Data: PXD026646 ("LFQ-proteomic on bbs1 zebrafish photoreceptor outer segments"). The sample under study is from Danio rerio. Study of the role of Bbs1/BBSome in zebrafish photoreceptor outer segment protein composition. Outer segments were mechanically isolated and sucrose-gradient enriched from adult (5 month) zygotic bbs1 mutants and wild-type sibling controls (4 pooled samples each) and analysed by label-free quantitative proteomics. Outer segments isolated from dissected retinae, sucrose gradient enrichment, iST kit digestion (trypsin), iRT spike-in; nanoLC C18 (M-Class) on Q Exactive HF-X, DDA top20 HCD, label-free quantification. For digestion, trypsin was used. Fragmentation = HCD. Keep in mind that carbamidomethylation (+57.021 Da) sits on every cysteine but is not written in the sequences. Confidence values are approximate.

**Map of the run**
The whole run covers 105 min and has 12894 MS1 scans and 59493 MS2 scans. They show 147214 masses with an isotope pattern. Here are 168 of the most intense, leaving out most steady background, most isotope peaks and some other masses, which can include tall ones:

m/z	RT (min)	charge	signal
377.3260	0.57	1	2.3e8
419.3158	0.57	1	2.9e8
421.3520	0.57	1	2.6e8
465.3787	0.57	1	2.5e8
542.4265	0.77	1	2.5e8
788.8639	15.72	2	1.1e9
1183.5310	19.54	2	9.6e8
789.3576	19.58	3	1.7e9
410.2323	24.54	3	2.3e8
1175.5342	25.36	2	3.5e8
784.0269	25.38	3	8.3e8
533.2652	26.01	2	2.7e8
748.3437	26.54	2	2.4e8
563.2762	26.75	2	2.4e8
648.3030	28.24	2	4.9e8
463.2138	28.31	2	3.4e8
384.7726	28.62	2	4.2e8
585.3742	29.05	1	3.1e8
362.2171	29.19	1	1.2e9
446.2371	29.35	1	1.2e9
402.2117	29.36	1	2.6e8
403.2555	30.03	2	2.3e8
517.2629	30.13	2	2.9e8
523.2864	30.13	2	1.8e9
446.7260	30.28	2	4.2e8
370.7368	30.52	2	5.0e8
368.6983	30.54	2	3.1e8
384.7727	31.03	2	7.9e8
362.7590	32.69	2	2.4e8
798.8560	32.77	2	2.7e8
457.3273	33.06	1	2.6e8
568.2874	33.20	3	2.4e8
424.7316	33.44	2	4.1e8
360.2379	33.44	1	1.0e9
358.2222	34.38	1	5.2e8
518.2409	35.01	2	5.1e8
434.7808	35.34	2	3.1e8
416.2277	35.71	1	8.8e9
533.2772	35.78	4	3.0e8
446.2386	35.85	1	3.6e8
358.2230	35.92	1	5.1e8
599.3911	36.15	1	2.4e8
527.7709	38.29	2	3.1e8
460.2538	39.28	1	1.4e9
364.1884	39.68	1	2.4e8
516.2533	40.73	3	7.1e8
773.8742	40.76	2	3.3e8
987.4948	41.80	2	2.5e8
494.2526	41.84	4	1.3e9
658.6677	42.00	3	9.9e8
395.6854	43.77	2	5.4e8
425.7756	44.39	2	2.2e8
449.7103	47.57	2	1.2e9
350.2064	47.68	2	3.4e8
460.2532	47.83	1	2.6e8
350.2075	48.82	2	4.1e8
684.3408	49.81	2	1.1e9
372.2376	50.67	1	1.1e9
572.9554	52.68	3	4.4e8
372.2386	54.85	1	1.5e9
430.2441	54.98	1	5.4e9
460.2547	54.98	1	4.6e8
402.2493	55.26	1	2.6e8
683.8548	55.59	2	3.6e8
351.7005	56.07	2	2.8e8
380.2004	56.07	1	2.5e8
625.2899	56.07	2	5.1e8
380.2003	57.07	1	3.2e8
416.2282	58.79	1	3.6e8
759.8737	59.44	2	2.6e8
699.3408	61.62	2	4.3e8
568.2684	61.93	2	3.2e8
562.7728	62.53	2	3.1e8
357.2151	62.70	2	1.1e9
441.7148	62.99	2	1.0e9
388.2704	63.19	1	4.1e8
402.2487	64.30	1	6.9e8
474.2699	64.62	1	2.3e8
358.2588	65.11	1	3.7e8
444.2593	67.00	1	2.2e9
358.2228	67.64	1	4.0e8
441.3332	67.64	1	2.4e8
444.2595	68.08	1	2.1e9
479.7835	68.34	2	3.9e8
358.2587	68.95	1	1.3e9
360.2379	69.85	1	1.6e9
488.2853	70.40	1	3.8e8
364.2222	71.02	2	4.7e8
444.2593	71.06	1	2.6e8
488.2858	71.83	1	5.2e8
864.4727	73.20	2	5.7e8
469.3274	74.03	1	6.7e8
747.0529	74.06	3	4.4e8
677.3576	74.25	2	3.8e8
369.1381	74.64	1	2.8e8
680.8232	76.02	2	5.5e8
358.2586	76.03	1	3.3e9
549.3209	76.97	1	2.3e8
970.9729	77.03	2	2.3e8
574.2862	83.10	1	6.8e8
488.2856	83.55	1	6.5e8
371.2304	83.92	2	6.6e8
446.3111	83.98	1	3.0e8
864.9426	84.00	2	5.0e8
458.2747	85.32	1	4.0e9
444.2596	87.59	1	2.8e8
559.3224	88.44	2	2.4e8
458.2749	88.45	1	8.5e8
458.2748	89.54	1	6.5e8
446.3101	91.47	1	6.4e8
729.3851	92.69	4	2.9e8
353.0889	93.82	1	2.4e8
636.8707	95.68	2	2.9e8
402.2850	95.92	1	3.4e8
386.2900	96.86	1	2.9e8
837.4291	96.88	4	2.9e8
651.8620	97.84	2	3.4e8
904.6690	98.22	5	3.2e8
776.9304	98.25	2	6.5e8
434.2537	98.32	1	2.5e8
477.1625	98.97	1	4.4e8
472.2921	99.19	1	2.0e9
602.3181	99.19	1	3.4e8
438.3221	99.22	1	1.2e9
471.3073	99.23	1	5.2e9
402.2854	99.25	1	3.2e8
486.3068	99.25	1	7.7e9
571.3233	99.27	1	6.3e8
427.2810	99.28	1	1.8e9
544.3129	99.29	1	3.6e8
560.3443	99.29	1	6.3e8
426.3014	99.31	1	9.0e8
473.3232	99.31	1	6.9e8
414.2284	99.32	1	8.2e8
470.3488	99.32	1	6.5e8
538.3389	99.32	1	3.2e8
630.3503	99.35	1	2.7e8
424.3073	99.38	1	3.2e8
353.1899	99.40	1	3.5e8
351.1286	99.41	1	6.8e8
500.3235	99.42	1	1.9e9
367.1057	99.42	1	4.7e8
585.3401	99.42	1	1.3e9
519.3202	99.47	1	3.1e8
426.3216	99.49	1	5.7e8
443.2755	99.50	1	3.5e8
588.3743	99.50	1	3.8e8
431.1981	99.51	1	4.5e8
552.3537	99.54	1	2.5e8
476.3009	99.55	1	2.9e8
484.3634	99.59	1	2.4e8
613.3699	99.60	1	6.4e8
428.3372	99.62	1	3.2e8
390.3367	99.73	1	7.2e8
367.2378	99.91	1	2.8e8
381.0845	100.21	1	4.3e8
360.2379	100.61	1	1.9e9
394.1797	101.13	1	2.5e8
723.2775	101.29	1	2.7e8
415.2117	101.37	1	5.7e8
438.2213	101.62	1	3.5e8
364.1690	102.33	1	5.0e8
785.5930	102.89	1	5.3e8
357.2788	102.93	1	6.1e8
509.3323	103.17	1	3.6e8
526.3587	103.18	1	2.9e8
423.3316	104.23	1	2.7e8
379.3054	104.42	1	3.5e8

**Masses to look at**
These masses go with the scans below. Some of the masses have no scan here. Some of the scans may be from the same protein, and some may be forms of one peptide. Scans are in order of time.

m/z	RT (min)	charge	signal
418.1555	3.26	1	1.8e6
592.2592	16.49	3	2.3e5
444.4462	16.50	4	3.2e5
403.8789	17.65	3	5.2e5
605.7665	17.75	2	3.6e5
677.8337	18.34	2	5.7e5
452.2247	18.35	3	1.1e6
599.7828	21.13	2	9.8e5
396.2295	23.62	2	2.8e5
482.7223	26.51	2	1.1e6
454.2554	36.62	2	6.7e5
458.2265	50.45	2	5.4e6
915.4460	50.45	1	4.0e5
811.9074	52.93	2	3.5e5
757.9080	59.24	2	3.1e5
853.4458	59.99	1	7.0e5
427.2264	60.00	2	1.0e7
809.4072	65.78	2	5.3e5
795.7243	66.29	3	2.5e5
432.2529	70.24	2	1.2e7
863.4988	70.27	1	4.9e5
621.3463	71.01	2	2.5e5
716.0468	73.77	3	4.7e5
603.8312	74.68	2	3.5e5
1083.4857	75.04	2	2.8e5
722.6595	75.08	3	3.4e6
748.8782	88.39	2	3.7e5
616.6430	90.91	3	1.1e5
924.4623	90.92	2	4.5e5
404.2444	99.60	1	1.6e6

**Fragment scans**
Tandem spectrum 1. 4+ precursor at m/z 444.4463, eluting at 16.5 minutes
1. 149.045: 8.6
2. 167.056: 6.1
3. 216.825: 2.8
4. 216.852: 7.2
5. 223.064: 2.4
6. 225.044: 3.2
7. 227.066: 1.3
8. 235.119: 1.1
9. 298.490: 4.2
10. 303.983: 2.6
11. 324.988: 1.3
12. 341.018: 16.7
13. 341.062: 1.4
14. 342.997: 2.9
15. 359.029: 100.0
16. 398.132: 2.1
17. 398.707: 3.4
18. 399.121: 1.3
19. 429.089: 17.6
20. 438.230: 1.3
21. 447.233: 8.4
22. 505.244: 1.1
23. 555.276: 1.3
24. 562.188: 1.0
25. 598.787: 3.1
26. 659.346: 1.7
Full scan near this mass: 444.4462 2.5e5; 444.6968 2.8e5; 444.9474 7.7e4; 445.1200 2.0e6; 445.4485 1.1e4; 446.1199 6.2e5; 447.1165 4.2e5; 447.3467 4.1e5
Fragment annotation: 659.346 is y6, 398.707 is y7²⁺ +H, 447.233 is y8²⁺ +P, 298.490 is y8³⁺, 555.276 is y10²⁺ +TD, 598.787 is y11²⁺ +S, 438.230 is y8-H2O²⁺, 227.066 is b2-NH3, 398.132 is b4-H2O
Leading candidate: QDGDYSTDPHSRPGDK - probable

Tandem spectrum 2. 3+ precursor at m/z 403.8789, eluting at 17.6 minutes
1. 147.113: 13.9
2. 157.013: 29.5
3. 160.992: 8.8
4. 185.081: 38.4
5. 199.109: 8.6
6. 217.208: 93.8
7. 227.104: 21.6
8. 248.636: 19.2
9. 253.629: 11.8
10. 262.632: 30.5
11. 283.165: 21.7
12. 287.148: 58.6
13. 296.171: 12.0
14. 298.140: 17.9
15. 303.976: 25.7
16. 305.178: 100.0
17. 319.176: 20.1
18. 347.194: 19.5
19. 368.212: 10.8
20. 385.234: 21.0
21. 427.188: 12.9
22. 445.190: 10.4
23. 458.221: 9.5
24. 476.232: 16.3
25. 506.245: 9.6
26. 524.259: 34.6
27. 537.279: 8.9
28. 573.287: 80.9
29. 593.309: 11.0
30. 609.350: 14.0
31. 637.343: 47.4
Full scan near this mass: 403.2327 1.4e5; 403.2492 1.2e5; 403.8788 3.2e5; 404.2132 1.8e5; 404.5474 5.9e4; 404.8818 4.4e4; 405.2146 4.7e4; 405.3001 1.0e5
Fragment annotation: 147.113 is y1 +K, 347.194 is y3 +AE, 476.232 is y4 +E, 573.287 is y5 +P, 287.148 is y5²⁺, 524.259 is b4, 262.632 is b4²⁺, 637.343 is b5 +I, 319.176 is b5²⁺, 458.221 is y4-H2O, 506.245 is b4-H2O, 253.629 is b4-H2O²⁺, 609.350 is a5, 199.109 is internal PE-CO, 227.104 is internal PE, 298.140 is internal PEA
Leading candidate: HRETIPEAEK - confident

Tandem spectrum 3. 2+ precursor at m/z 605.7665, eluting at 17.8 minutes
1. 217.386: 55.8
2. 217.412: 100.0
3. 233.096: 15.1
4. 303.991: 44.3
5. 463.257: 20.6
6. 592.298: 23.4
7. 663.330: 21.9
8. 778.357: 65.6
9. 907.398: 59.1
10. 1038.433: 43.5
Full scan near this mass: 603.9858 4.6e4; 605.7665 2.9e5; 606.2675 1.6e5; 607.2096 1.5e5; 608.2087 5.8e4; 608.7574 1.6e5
Fragment annotation: 463.257 is y4, 592.298 is y5 +E, 663.330 is y6 +A, 778.357 is y7 +D, 907.398 is y8 +E, 1038.433 is y9 +M, 233.096 is internal TM
Leading candidate: ATMEDAETQSK - confident

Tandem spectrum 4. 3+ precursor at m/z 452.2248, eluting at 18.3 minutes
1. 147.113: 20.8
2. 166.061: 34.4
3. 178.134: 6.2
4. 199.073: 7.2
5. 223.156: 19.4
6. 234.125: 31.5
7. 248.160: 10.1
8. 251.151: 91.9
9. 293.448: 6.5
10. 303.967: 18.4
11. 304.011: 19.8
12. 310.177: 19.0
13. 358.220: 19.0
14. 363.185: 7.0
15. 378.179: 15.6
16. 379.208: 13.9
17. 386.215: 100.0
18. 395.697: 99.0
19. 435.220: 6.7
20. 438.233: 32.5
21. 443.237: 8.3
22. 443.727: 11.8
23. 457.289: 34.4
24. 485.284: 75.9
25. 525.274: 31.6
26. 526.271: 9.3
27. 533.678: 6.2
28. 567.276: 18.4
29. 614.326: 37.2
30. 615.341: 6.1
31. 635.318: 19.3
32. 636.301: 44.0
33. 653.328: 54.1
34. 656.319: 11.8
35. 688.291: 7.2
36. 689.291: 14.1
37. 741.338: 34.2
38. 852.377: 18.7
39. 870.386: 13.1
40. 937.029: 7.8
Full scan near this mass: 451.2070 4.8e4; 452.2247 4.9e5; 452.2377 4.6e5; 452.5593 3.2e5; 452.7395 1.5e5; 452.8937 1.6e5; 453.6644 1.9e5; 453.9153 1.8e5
Fragment annotation: 147.113 is y1 +K, 310.177 is y2 +Y, 438.233 is y4 +GA, 567.276 is y5 +E, 741.338 is y7 +SS, 870.386 is y8 +E, 386.215 is b4, 485.284 is b5 +V, 614.326 is b6 +E, 636.301 is y6-H2O, 852.377 is y8-H2O, 358.220 is a4, 457.289 is a5
Leading candidate: RASAVESSEGAYK - confident

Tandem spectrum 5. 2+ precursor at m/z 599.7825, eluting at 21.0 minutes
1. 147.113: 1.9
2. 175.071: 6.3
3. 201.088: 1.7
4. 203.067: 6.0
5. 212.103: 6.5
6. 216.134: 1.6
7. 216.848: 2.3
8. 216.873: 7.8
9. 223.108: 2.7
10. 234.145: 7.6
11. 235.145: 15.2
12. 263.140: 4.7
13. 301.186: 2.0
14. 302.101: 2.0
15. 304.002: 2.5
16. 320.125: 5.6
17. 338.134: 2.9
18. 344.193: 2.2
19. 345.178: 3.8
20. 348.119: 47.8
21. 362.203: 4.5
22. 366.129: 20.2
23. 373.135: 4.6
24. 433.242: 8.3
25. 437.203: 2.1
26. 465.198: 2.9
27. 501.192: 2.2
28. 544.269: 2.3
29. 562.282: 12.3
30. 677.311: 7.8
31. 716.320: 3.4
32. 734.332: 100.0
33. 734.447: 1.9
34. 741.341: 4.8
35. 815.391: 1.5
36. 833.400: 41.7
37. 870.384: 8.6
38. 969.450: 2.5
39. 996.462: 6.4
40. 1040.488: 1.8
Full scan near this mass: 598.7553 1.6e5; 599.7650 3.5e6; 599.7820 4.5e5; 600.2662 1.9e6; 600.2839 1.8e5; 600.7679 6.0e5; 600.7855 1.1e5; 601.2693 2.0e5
Relative to scan 4, this peptide measures about 156.10 Da lighter. Recurring here: scan 4's y1, y7 and y8.
Fragment annotation: 147.113 is y1 +K, 741.341 is y7, 870.384 is y8 +E, 969.450 is y9 +V, 1040.488 is y10 +A, 212.103 is b3-H2O
Leading candidate: ASAVESSEGAYK - probable

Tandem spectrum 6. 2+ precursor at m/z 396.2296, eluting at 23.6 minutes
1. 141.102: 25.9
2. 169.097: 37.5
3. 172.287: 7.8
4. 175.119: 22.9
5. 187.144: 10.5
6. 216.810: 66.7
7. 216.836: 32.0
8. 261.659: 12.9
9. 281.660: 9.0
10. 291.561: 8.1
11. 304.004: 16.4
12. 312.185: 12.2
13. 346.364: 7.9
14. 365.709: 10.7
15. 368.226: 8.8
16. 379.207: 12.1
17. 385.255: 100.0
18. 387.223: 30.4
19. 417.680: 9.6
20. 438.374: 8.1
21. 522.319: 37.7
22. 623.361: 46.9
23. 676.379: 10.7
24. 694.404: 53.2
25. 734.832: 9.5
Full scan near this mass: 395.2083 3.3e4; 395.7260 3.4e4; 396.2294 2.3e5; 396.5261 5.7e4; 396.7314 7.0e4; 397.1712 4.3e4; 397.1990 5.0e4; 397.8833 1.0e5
Fragment annotation: 175.119 is y1 +R, 385.255 is y3 +PI, 522.319 is y4 +H, 261.659 is y4²⁺, 623.361 is y5 +T, 312.185 is y5²⁺, 694.404 is y6 +A, 169.097 is b2 +PA, 368.226 is y3-NH3, 676.379 is y6-H2O, 141.102 is a2, 387.223 is p-H2O²⁺
Leading candidate: PATHPIR - confident

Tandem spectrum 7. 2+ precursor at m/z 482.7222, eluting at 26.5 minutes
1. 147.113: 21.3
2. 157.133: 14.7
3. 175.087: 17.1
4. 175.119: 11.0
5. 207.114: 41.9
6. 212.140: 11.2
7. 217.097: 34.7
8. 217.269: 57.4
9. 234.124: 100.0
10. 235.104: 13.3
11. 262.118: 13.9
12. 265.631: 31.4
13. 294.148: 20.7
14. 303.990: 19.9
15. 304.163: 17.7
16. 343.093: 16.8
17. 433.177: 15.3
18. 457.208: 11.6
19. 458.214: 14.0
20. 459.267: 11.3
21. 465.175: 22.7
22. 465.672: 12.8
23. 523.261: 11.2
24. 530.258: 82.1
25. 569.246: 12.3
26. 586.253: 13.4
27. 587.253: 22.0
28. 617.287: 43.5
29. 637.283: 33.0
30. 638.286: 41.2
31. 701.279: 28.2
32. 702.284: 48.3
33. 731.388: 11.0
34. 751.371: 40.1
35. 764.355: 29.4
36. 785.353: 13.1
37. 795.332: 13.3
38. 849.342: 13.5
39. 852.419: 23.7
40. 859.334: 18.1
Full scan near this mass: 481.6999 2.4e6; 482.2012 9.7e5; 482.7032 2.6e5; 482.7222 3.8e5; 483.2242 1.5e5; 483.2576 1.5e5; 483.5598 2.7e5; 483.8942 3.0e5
Fragment annotation: 175.119 is y1 +R, 304.163 is y2 +E, 530.258 is y4 +PE, 265.631 is y4²⁺, 617.287 is y5 +S, 764.355 is y6 +F
Leading candidate: EAFSPEER - confident

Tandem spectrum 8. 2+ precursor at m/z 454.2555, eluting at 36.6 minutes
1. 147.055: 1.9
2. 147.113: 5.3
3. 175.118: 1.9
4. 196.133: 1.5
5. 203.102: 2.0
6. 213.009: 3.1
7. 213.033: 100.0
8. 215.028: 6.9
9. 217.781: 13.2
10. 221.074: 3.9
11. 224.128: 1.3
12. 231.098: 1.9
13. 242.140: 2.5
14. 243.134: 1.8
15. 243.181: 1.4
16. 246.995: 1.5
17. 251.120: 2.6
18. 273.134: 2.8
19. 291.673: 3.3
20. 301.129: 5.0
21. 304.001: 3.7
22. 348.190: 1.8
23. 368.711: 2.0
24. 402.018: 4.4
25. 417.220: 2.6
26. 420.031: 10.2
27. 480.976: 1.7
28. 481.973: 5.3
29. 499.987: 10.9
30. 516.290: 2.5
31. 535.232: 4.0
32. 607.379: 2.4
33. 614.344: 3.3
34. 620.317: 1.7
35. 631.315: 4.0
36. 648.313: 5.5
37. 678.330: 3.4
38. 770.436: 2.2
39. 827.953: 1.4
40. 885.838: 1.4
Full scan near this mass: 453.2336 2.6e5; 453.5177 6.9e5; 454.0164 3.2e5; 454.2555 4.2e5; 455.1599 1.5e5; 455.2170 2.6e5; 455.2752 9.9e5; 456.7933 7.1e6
Fragment annotation: 147.113 is y1 +K, 607.379 is y5, 770.436 is y6 +Y, 301.129 is b2 +HY, 535.232 is b4 +YA, 648.313 is b5 +L, 273.134 is a2, 620.317 is a5
Leading candidate: HYYALLK - probable

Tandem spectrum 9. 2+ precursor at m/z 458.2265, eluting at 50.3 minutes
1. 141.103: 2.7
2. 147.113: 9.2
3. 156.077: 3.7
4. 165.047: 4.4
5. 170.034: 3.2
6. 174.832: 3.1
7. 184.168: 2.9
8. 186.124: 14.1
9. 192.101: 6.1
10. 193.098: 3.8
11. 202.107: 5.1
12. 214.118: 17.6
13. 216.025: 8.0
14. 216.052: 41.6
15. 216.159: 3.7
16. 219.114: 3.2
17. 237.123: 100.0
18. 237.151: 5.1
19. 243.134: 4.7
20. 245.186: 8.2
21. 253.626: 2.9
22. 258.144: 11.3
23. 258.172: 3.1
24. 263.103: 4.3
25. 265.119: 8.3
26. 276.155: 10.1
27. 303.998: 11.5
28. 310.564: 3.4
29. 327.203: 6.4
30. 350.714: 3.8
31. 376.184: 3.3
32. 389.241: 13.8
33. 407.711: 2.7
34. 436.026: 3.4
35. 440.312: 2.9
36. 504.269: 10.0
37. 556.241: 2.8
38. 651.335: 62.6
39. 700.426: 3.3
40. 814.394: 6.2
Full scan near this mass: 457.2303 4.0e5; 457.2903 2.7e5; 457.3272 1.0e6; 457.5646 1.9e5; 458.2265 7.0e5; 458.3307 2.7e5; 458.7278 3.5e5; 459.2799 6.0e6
Fragment annotation: 147.113 is y1 +K, 276.155 is y2 +E, 389.241 is y3 +I, 504.269 is y4 +D, 651.335 is y5 +F, 814.394 is y6 +Y, 265.119 is b2 +TY, 258.144 is y2-H2O, 237.123 is a2, 243.134 is internal IE, 263.103 is internal FD, 376.184 is internal FDI
Leading candidate: TYFDIEK - confident

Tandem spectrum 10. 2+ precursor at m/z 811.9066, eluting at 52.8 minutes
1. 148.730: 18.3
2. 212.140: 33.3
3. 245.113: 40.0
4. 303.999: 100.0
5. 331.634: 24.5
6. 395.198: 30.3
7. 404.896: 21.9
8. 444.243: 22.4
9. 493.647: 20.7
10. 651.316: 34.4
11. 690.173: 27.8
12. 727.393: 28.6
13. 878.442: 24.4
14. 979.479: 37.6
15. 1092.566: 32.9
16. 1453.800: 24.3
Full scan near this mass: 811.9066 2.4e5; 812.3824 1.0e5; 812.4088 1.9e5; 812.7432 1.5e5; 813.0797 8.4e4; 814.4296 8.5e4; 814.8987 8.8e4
Fragment annotation: 395.198 is y3 +TM(+15.99)K, 651.316 is y5 +QQ, 878.442 is y7 +QV, 979.479 is y8 +T, 1092.566 is y9 +L
Leading candidate: DNSTLLTQVQQTM(+15.99)K - probable

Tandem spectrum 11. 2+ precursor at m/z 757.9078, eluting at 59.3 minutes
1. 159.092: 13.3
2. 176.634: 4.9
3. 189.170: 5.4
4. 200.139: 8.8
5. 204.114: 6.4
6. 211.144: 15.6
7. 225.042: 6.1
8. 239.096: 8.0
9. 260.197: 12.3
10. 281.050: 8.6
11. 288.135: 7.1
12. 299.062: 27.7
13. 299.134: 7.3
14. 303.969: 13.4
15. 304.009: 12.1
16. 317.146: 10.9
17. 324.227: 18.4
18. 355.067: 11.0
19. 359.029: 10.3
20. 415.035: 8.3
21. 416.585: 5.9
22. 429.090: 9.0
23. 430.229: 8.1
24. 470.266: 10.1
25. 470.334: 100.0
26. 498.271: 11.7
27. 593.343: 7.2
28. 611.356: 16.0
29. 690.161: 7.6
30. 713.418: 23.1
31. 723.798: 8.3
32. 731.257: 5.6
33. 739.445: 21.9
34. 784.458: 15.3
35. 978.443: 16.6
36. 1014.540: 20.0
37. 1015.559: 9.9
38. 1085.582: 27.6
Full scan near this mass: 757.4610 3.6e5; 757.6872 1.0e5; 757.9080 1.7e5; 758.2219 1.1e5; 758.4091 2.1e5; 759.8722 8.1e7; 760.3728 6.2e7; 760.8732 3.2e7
Fragment annotation: 260.197 is y2 +IK, 713.418 is y7, 784.458 is y8 +A, 1014.540 is y10 +TE, 1085.582 is y11 +A, 317.146 is b3 +TTN, 430.229 is b4 +I, 299.134 is b3-H2O
Leading candidate: TTNIATEAPAVADIK - probable

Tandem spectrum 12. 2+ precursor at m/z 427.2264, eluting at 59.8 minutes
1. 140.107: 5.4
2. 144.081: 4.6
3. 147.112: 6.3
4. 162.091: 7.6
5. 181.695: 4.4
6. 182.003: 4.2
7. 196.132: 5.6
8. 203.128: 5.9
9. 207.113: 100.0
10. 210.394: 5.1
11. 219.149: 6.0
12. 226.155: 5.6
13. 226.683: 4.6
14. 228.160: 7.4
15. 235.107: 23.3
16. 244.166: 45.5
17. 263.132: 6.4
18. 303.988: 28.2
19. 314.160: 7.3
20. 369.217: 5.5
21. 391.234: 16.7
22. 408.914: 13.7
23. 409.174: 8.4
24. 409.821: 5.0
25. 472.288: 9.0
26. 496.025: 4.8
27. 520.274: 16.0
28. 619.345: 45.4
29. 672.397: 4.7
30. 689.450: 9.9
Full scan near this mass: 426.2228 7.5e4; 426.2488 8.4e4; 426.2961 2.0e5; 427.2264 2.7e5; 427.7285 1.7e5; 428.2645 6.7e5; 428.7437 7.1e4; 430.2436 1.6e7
Fragment annotation: 147.112 is y1 +K, 244.166 is y2 +P, 391.234 is y3 +F, 520.274 is y4 +E, 619.345 is y5 +V, 235.107 is b2 +SF, 226.155 is y2-H2O, 207.113 is a2
Leading candidate: SFVEFPK - confident

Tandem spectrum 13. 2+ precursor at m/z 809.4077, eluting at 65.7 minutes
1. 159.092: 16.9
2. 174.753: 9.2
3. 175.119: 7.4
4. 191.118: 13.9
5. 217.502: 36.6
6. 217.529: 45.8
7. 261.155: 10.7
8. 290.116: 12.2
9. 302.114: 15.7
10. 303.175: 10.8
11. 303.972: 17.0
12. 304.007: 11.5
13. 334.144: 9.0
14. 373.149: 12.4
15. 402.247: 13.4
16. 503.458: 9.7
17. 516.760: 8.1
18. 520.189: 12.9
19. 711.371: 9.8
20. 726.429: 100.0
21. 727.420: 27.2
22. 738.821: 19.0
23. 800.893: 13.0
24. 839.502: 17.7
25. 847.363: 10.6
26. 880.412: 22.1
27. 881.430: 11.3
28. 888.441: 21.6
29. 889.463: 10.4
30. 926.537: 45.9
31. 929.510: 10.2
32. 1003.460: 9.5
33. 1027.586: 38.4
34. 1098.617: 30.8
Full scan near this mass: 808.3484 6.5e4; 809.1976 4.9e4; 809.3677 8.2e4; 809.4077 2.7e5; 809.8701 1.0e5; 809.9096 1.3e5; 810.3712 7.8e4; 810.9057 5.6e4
Fragment annotation: 175.119 is y1 +R, 303.175 is y2 +Q, 402.247 is y3 +V, 726.429 is y6 +PQV, 839.502 is y7 +L, 926.537 is y8 +S, 1027.586 is y9 +T, 1098.617 is y10 +A, 302.114 is b2 +WD, 373.149 is b3 +A, 520.189 is b4 +M(+15.99), 800.893 is p-NH3²⁺, 290.116 is internal AM(+15.99)A, 159.092 is imm W
Leading candidate: WDAM(+15.99)ATSLPQVVQR - confident

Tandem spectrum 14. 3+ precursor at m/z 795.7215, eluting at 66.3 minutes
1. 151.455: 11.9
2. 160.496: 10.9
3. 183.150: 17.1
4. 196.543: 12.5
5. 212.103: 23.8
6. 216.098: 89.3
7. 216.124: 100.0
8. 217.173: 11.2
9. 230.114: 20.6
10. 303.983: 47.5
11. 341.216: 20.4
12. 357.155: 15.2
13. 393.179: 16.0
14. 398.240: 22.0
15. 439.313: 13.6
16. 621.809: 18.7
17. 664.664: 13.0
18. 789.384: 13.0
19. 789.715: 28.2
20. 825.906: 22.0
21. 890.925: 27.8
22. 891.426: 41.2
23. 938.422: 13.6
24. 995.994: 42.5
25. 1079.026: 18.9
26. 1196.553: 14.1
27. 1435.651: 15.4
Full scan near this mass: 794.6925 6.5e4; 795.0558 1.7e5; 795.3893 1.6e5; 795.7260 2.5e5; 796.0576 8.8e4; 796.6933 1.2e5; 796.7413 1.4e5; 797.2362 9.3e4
Fragment annotation: 341.216 is y3 +PPK, 398.240 is y4 +G, 890.925 is y16²⁺, 995.994 is y18²⁺ +PI, 230.114 is b2 +QT, 393.179 is b3 +Y, 212.103 is b2-H2O, 789.384 is p-NH3³⁺, 789.715 is p-NH3³⁺+i, 891.426 is y16²⁺+i
Leading candidate: QTYPIMGENNPLHNNVYGPPK picked at isotope +2 - probable

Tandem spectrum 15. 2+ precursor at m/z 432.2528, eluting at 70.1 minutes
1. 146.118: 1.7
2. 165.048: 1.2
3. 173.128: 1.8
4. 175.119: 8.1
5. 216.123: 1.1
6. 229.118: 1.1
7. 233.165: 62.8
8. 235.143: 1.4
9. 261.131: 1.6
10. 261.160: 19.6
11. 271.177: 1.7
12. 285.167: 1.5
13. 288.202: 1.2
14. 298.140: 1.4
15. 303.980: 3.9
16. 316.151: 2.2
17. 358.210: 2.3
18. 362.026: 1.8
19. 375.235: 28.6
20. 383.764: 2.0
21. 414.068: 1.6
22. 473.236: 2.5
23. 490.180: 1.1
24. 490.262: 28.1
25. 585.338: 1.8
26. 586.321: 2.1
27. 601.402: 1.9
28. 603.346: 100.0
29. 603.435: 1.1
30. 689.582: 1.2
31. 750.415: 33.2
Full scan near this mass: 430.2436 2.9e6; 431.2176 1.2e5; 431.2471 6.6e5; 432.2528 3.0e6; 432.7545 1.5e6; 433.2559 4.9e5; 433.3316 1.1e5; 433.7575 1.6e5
Fragment annotation: 175.119 is y1 +R, 288.202 is y2 +I, 375.235 is y3 +S, 490.262 is y4 +D, 603.346 is y5 +L, 750.415 is y6 +F, 261.160 is b2 +LF, 271.177 is y2-NH3, 358.210 is y3-NH3, 473.236 is y4-NH3, 585.338 is y5-H2O, 586.321 is y5-NH3, 233.165 is a2, 229.118 is internal LD, 298.140 is internal LDS-H2O, 316.151 is internal LDS
Leading candidate: LFLDSIR - confident

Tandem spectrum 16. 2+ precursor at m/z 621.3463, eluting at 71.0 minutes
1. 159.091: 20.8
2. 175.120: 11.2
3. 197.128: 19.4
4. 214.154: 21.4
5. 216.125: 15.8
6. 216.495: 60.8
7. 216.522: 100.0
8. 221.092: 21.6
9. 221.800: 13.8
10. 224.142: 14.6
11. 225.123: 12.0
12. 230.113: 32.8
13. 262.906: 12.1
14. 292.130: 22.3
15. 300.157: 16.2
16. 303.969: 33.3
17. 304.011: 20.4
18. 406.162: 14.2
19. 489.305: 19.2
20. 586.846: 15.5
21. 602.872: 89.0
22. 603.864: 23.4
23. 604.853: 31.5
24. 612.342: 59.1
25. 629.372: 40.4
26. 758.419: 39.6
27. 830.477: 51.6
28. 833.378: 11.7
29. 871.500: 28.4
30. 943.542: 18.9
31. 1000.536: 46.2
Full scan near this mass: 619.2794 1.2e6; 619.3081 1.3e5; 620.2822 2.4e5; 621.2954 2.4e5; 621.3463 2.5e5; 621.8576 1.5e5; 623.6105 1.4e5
Fragment annotation: 175.120 is y1 +R, 629.372 is y5, 758.419 is y6 +E, 871.500 is y7 +L, 1000.536 is y8 +E, 224.142 is b2-H2O, 225.123 is b2-NH3, 214.154 is a2, 612.342 is p-H2O²⁺
Leading candidate: QLELELNNIR - confident

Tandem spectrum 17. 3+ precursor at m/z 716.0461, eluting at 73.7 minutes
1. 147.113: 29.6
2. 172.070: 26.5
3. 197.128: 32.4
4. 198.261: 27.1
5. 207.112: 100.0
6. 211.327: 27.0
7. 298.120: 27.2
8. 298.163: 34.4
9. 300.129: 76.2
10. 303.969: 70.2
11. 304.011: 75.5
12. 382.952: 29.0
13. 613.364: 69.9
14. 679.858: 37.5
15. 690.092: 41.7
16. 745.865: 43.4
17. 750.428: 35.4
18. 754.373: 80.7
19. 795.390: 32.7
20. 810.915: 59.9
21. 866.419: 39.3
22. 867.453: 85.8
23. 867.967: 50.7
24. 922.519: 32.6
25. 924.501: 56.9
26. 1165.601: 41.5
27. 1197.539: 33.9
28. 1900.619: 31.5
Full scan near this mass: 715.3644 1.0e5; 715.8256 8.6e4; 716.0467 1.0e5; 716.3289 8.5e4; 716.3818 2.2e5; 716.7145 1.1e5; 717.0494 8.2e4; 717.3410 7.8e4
Fragment annotation: 613.364 is y5, 750.428 is y6 +H, 922.519 is y8 +AT, 1165.601 is y10 +NE, 754.373 is y13²⁺ +ENV, 810.915 is y14²⁺ +I, 867.453 is y15²⁺ +L, 172.070 is b2 +NG, 300.129 is b3 +Q, 745.865 is y13-NH3²⁺
Leading candidate: NGQLLIENVNEATHPELVR - confident

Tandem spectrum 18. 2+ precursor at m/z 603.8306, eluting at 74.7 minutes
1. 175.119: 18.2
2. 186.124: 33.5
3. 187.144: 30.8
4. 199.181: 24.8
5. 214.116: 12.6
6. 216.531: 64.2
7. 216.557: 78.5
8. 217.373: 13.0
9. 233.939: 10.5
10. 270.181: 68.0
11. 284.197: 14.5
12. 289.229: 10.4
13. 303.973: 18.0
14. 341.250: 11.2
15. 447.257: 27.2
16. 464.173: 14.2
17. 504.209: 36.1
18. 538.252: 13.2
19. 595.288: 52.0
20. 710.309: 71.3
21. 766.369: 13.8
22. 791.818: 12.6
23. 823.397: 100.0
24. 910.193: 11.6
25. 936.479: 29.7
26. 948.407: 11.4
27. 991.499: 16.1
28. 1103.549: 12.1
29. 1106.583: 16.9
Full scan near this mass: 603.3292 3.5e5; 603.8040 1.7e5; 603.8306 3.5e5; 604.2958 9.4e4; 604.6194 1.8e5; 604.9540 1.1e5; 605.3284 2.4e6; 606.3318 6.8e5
Fragment annotation: 175.119 is y1 +R, 595.288 is y5, 710.309 is y6 +D, 823.397 is y7 +L, 936.479 is y8 +L, 1106.583 is y10 +GL, 270.181 is b3 +VGL, 284.197 is internal GLL
Leading candidate: VGLLLDYEAGR picked at isotope +1 - confident

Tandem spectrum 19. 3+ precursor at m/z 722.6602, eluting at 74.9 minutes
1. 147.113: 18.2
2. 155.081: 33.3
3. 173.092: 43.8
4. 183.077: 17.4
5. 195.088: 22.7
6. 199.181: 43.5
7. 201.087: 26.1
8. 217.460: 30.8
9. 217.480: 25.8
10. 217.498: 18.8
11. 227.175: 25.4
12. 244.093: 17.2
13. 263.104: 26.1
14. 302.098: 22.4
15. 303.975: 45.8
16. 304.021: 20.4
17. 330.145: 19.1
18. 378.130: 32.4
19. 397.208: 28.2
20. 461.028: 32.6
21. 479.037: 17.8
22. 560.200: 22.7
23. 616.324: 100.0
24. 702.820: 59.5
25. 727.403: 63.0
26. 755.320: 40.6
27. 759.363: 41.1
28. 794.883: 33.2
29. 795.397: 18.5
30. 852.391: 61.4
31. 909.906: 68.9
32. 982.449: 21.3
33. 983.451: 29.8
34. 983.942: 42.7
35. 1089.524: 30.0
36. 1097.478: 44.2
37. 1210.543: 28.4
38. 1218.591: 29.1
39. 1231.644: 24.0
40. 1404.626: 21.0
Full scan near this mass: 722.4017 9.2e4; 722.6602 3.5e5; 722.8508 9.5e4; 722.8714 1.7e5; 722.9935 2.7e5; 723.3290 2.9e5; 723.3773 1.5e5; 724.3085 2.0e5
Fragment annotation: 147.113 is y1 +K, 397.208 is y3 +SY, 755.320 is y6 +NED, 982.449 is y8 +NL, 1097.478 is y9 +D, 1210.543 is y10 +L, 1404.626 is y12 +GH, 702.820 is y12²⁺, 759.363 is y13²⁺ +I, 794.883 is y14²⁺ +A, 852.391 is y15²⁺ +D, 909.906 is y16²⁺ +D, 983.451 is y17²⁺ +F, 201.087 is b2 +EA, 183.077 is b2-H2O, 330.145 is b3-H2O, 560.200 is b5-H2O, 173.092 is a2, 195.088 is internal GH, 244.093 is internal NE, 263.104 is internal FD, 302.098 is internal DDA, 378.130 is internal FDD
Leading candidate: EAFDDAIGHLDNLNEDSYK - confident

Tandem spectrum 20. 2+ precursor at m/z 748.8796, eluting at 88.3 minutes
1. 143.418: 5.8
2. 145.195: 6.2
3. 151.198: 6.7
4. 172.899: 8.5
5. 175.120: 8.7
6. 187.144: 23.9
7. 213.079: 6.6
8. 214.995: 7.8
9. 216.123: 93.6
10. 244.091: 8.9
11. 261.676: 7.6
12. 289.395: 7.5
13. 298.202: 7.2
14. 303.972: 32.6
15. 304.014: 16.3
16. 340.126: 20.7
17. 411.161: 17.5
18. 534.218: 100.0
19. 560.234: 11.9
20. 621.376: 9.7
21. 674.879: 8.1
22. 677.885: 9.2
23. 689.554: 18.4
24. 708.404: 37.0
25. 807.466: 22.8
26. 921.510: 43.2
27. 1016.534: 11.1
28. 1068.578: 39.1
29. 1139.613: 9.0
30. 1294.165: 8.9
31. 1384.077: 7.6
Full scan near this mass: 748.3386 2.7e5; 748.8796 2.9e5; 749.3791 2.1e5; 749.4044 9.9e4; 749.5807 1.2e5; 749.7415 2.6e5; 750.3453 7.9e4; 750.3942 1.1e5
Fragment annotation: 175.120 is y1 +R, 708.404 is y6, 807.466 is y7 +V, 921.510 is y8 +N, 1068.578 is y9 +F, 1139.613 is y10 +A, 244.091 is b2 +EN, 340.126 is b3-H2O, 411.161 is b4-H2O
Leading candidate: ENNAFNVSSFVLR - confident

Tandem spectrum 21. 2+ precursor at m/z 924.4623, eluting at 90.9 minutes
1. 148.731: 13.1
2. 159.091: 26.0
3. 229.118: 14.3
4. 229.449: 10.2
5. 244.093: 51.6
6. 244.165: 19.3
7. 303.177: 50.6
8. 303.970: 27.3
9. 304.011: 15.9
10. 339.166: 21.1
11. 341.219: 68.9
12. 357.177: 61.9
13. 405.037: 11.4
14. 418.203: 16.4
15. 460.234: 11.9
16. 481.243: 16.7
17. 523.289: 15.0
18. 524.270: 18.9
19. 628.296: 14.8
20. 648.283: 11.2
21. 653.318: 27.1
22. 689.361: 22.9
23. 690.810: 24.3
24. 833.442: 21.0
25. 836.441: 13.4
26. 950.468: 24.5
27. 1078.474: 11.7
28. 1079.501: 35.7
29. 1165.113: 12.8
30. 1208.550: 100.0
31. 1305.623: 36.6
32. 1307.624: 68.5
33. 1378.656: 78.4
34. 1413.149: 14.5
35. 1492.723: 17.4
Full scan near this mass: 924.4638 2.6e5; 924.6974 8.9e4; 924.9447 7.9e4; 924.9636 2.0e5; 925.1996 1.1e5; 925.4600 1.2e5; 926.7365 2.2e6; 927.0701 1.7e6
Fragment annotation: 303.177 is y2 +QR, 418.203 is y3 +D, 689.361 is y6 +SAL, 950.468 is y8 +NF, 1079.501 is y9 +E, 1208.550 is y10 +E, 1307.624 is y11 +V, 1378.656 is y12 +A, 244.093 is b2 +EN, 357.177 is b3 +L, 339.166 is b3-H2O, 523.289 is b5-H2O, 524.270 is b5-NH3, 229.118 is internal VE, 341.219 is internal NLL
Leading candidate: ENLLAVEENFSALDQR - confident

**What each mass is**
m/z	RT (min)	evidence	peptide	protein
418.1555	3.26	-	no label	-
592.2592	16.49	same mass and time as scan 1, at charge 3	QDGDYSTDPHSRPGDK	dhtkd1
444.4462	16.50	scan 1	QDGDYSTDPHSRPGDK	dhtkd1
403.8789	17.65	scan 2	HRETIPEAEK	dhtkd1
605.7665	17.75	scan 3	ATMEDAETQSK	dctn2
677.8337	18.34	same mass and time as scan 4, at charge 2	RASAVESSEGAYK	ywhah
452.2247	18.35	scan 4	RASAVESSEGAYK	ywhah
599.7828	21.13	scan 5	ASAVESSEGAYK	ywhah
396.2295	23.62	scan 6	PATHPIR	ywhah
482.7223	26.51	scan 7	EAFSPEER	dhtkd1
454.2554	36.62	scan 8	HYYALLK	dhtkd1
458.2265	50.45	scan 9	TYFDIEK	si:ch211-140m22.7
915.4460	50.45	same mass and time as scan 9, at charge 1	TYFDIEK	si:ch211-140m22.7
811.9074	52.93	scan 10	DNSTLLTQVQQTM(+15.99)K	dctn2
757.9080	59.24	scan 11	TTNIATEAPAVADIK	abhd8b
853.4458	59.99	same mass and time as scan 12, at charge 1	SFVEFPK	si:ch211-140m22.7
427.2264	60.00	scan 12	SFVEFPK	si:ch211-140m22.7
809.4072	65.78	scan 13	WDAM(+15.99)ATSLPQVVQR	a variant or close relative of dctn2
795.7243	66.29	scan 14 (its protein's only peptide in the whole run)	QTYPIMGENNPLHNNVYGPPK picked at isotope +2	grinaa (rests on one peptide)
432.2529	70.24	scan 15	LFLDSIR	si:ch211-140m22.7
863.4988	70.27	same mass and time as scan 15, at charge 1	LFLDSIR	si:ch211-140m22.7
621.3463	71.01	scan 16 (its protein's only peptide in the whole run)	QLELELNNIR	coro2ba (rests on one peptide)
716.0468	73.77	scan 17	NGQLLIENVNEATHPELVR	abhd8b
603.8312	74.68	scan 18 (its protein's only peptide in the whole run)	VGLLLDYEAGR picked at isotope +1	spryd4 (rests on one peptide)
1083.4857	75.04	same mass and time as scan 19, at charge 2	EAFDDAIGHLDNLNEDSYK	ywhah
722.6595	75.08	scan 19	EAFDDAIGHLDNLNEDSYK	ywhah
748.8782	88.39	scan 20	ENNAFNVSSFVLR	abhd8b
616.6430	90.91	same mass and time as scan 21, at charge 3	ENLLAVEENFSALDQR	dctn2
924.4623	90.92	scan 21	ENLLAVEENFSALDQR	dctn2
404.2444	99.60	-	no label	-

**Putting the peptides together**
- Scans 1, 2, 7 and 8: 4 peptides of 2-oxoadipate dehydrogenase complex component E1 (dhtkd1, Q5PRA2). These scans cover residues 157-164, 310-325 and 813-829 of its 920 residues.
- Scans 3, 10, 13 and 21: 4 peptides of Dynactin subunit 2 (dctn2, Q7T3H1) or of its close relatives.
- Scans 4, 5, 6 and 19: 4 peptides of 14-3-3 protein eta (ywhah, Q7T3G2). These scans cover residues 143-155, 165-171 and 198-216 of its 246 residues.
- Scans 9, 12 and 15: 3 peptides of ATP synthase peripheral stalk subunit F6, mitochondrial (si:ch211-140m22.7, A0A8M3B5K9). These scans cover residues 78-84, 90-96 and 413-419 of its 477 residues.
- Scans 11, 17 and 20: 3 peptides of Protein ABHD8 (abhd8b, A0AC58GRN4). These scans cover residues 78-96, 321-333 and 463-477 of its 482 residues.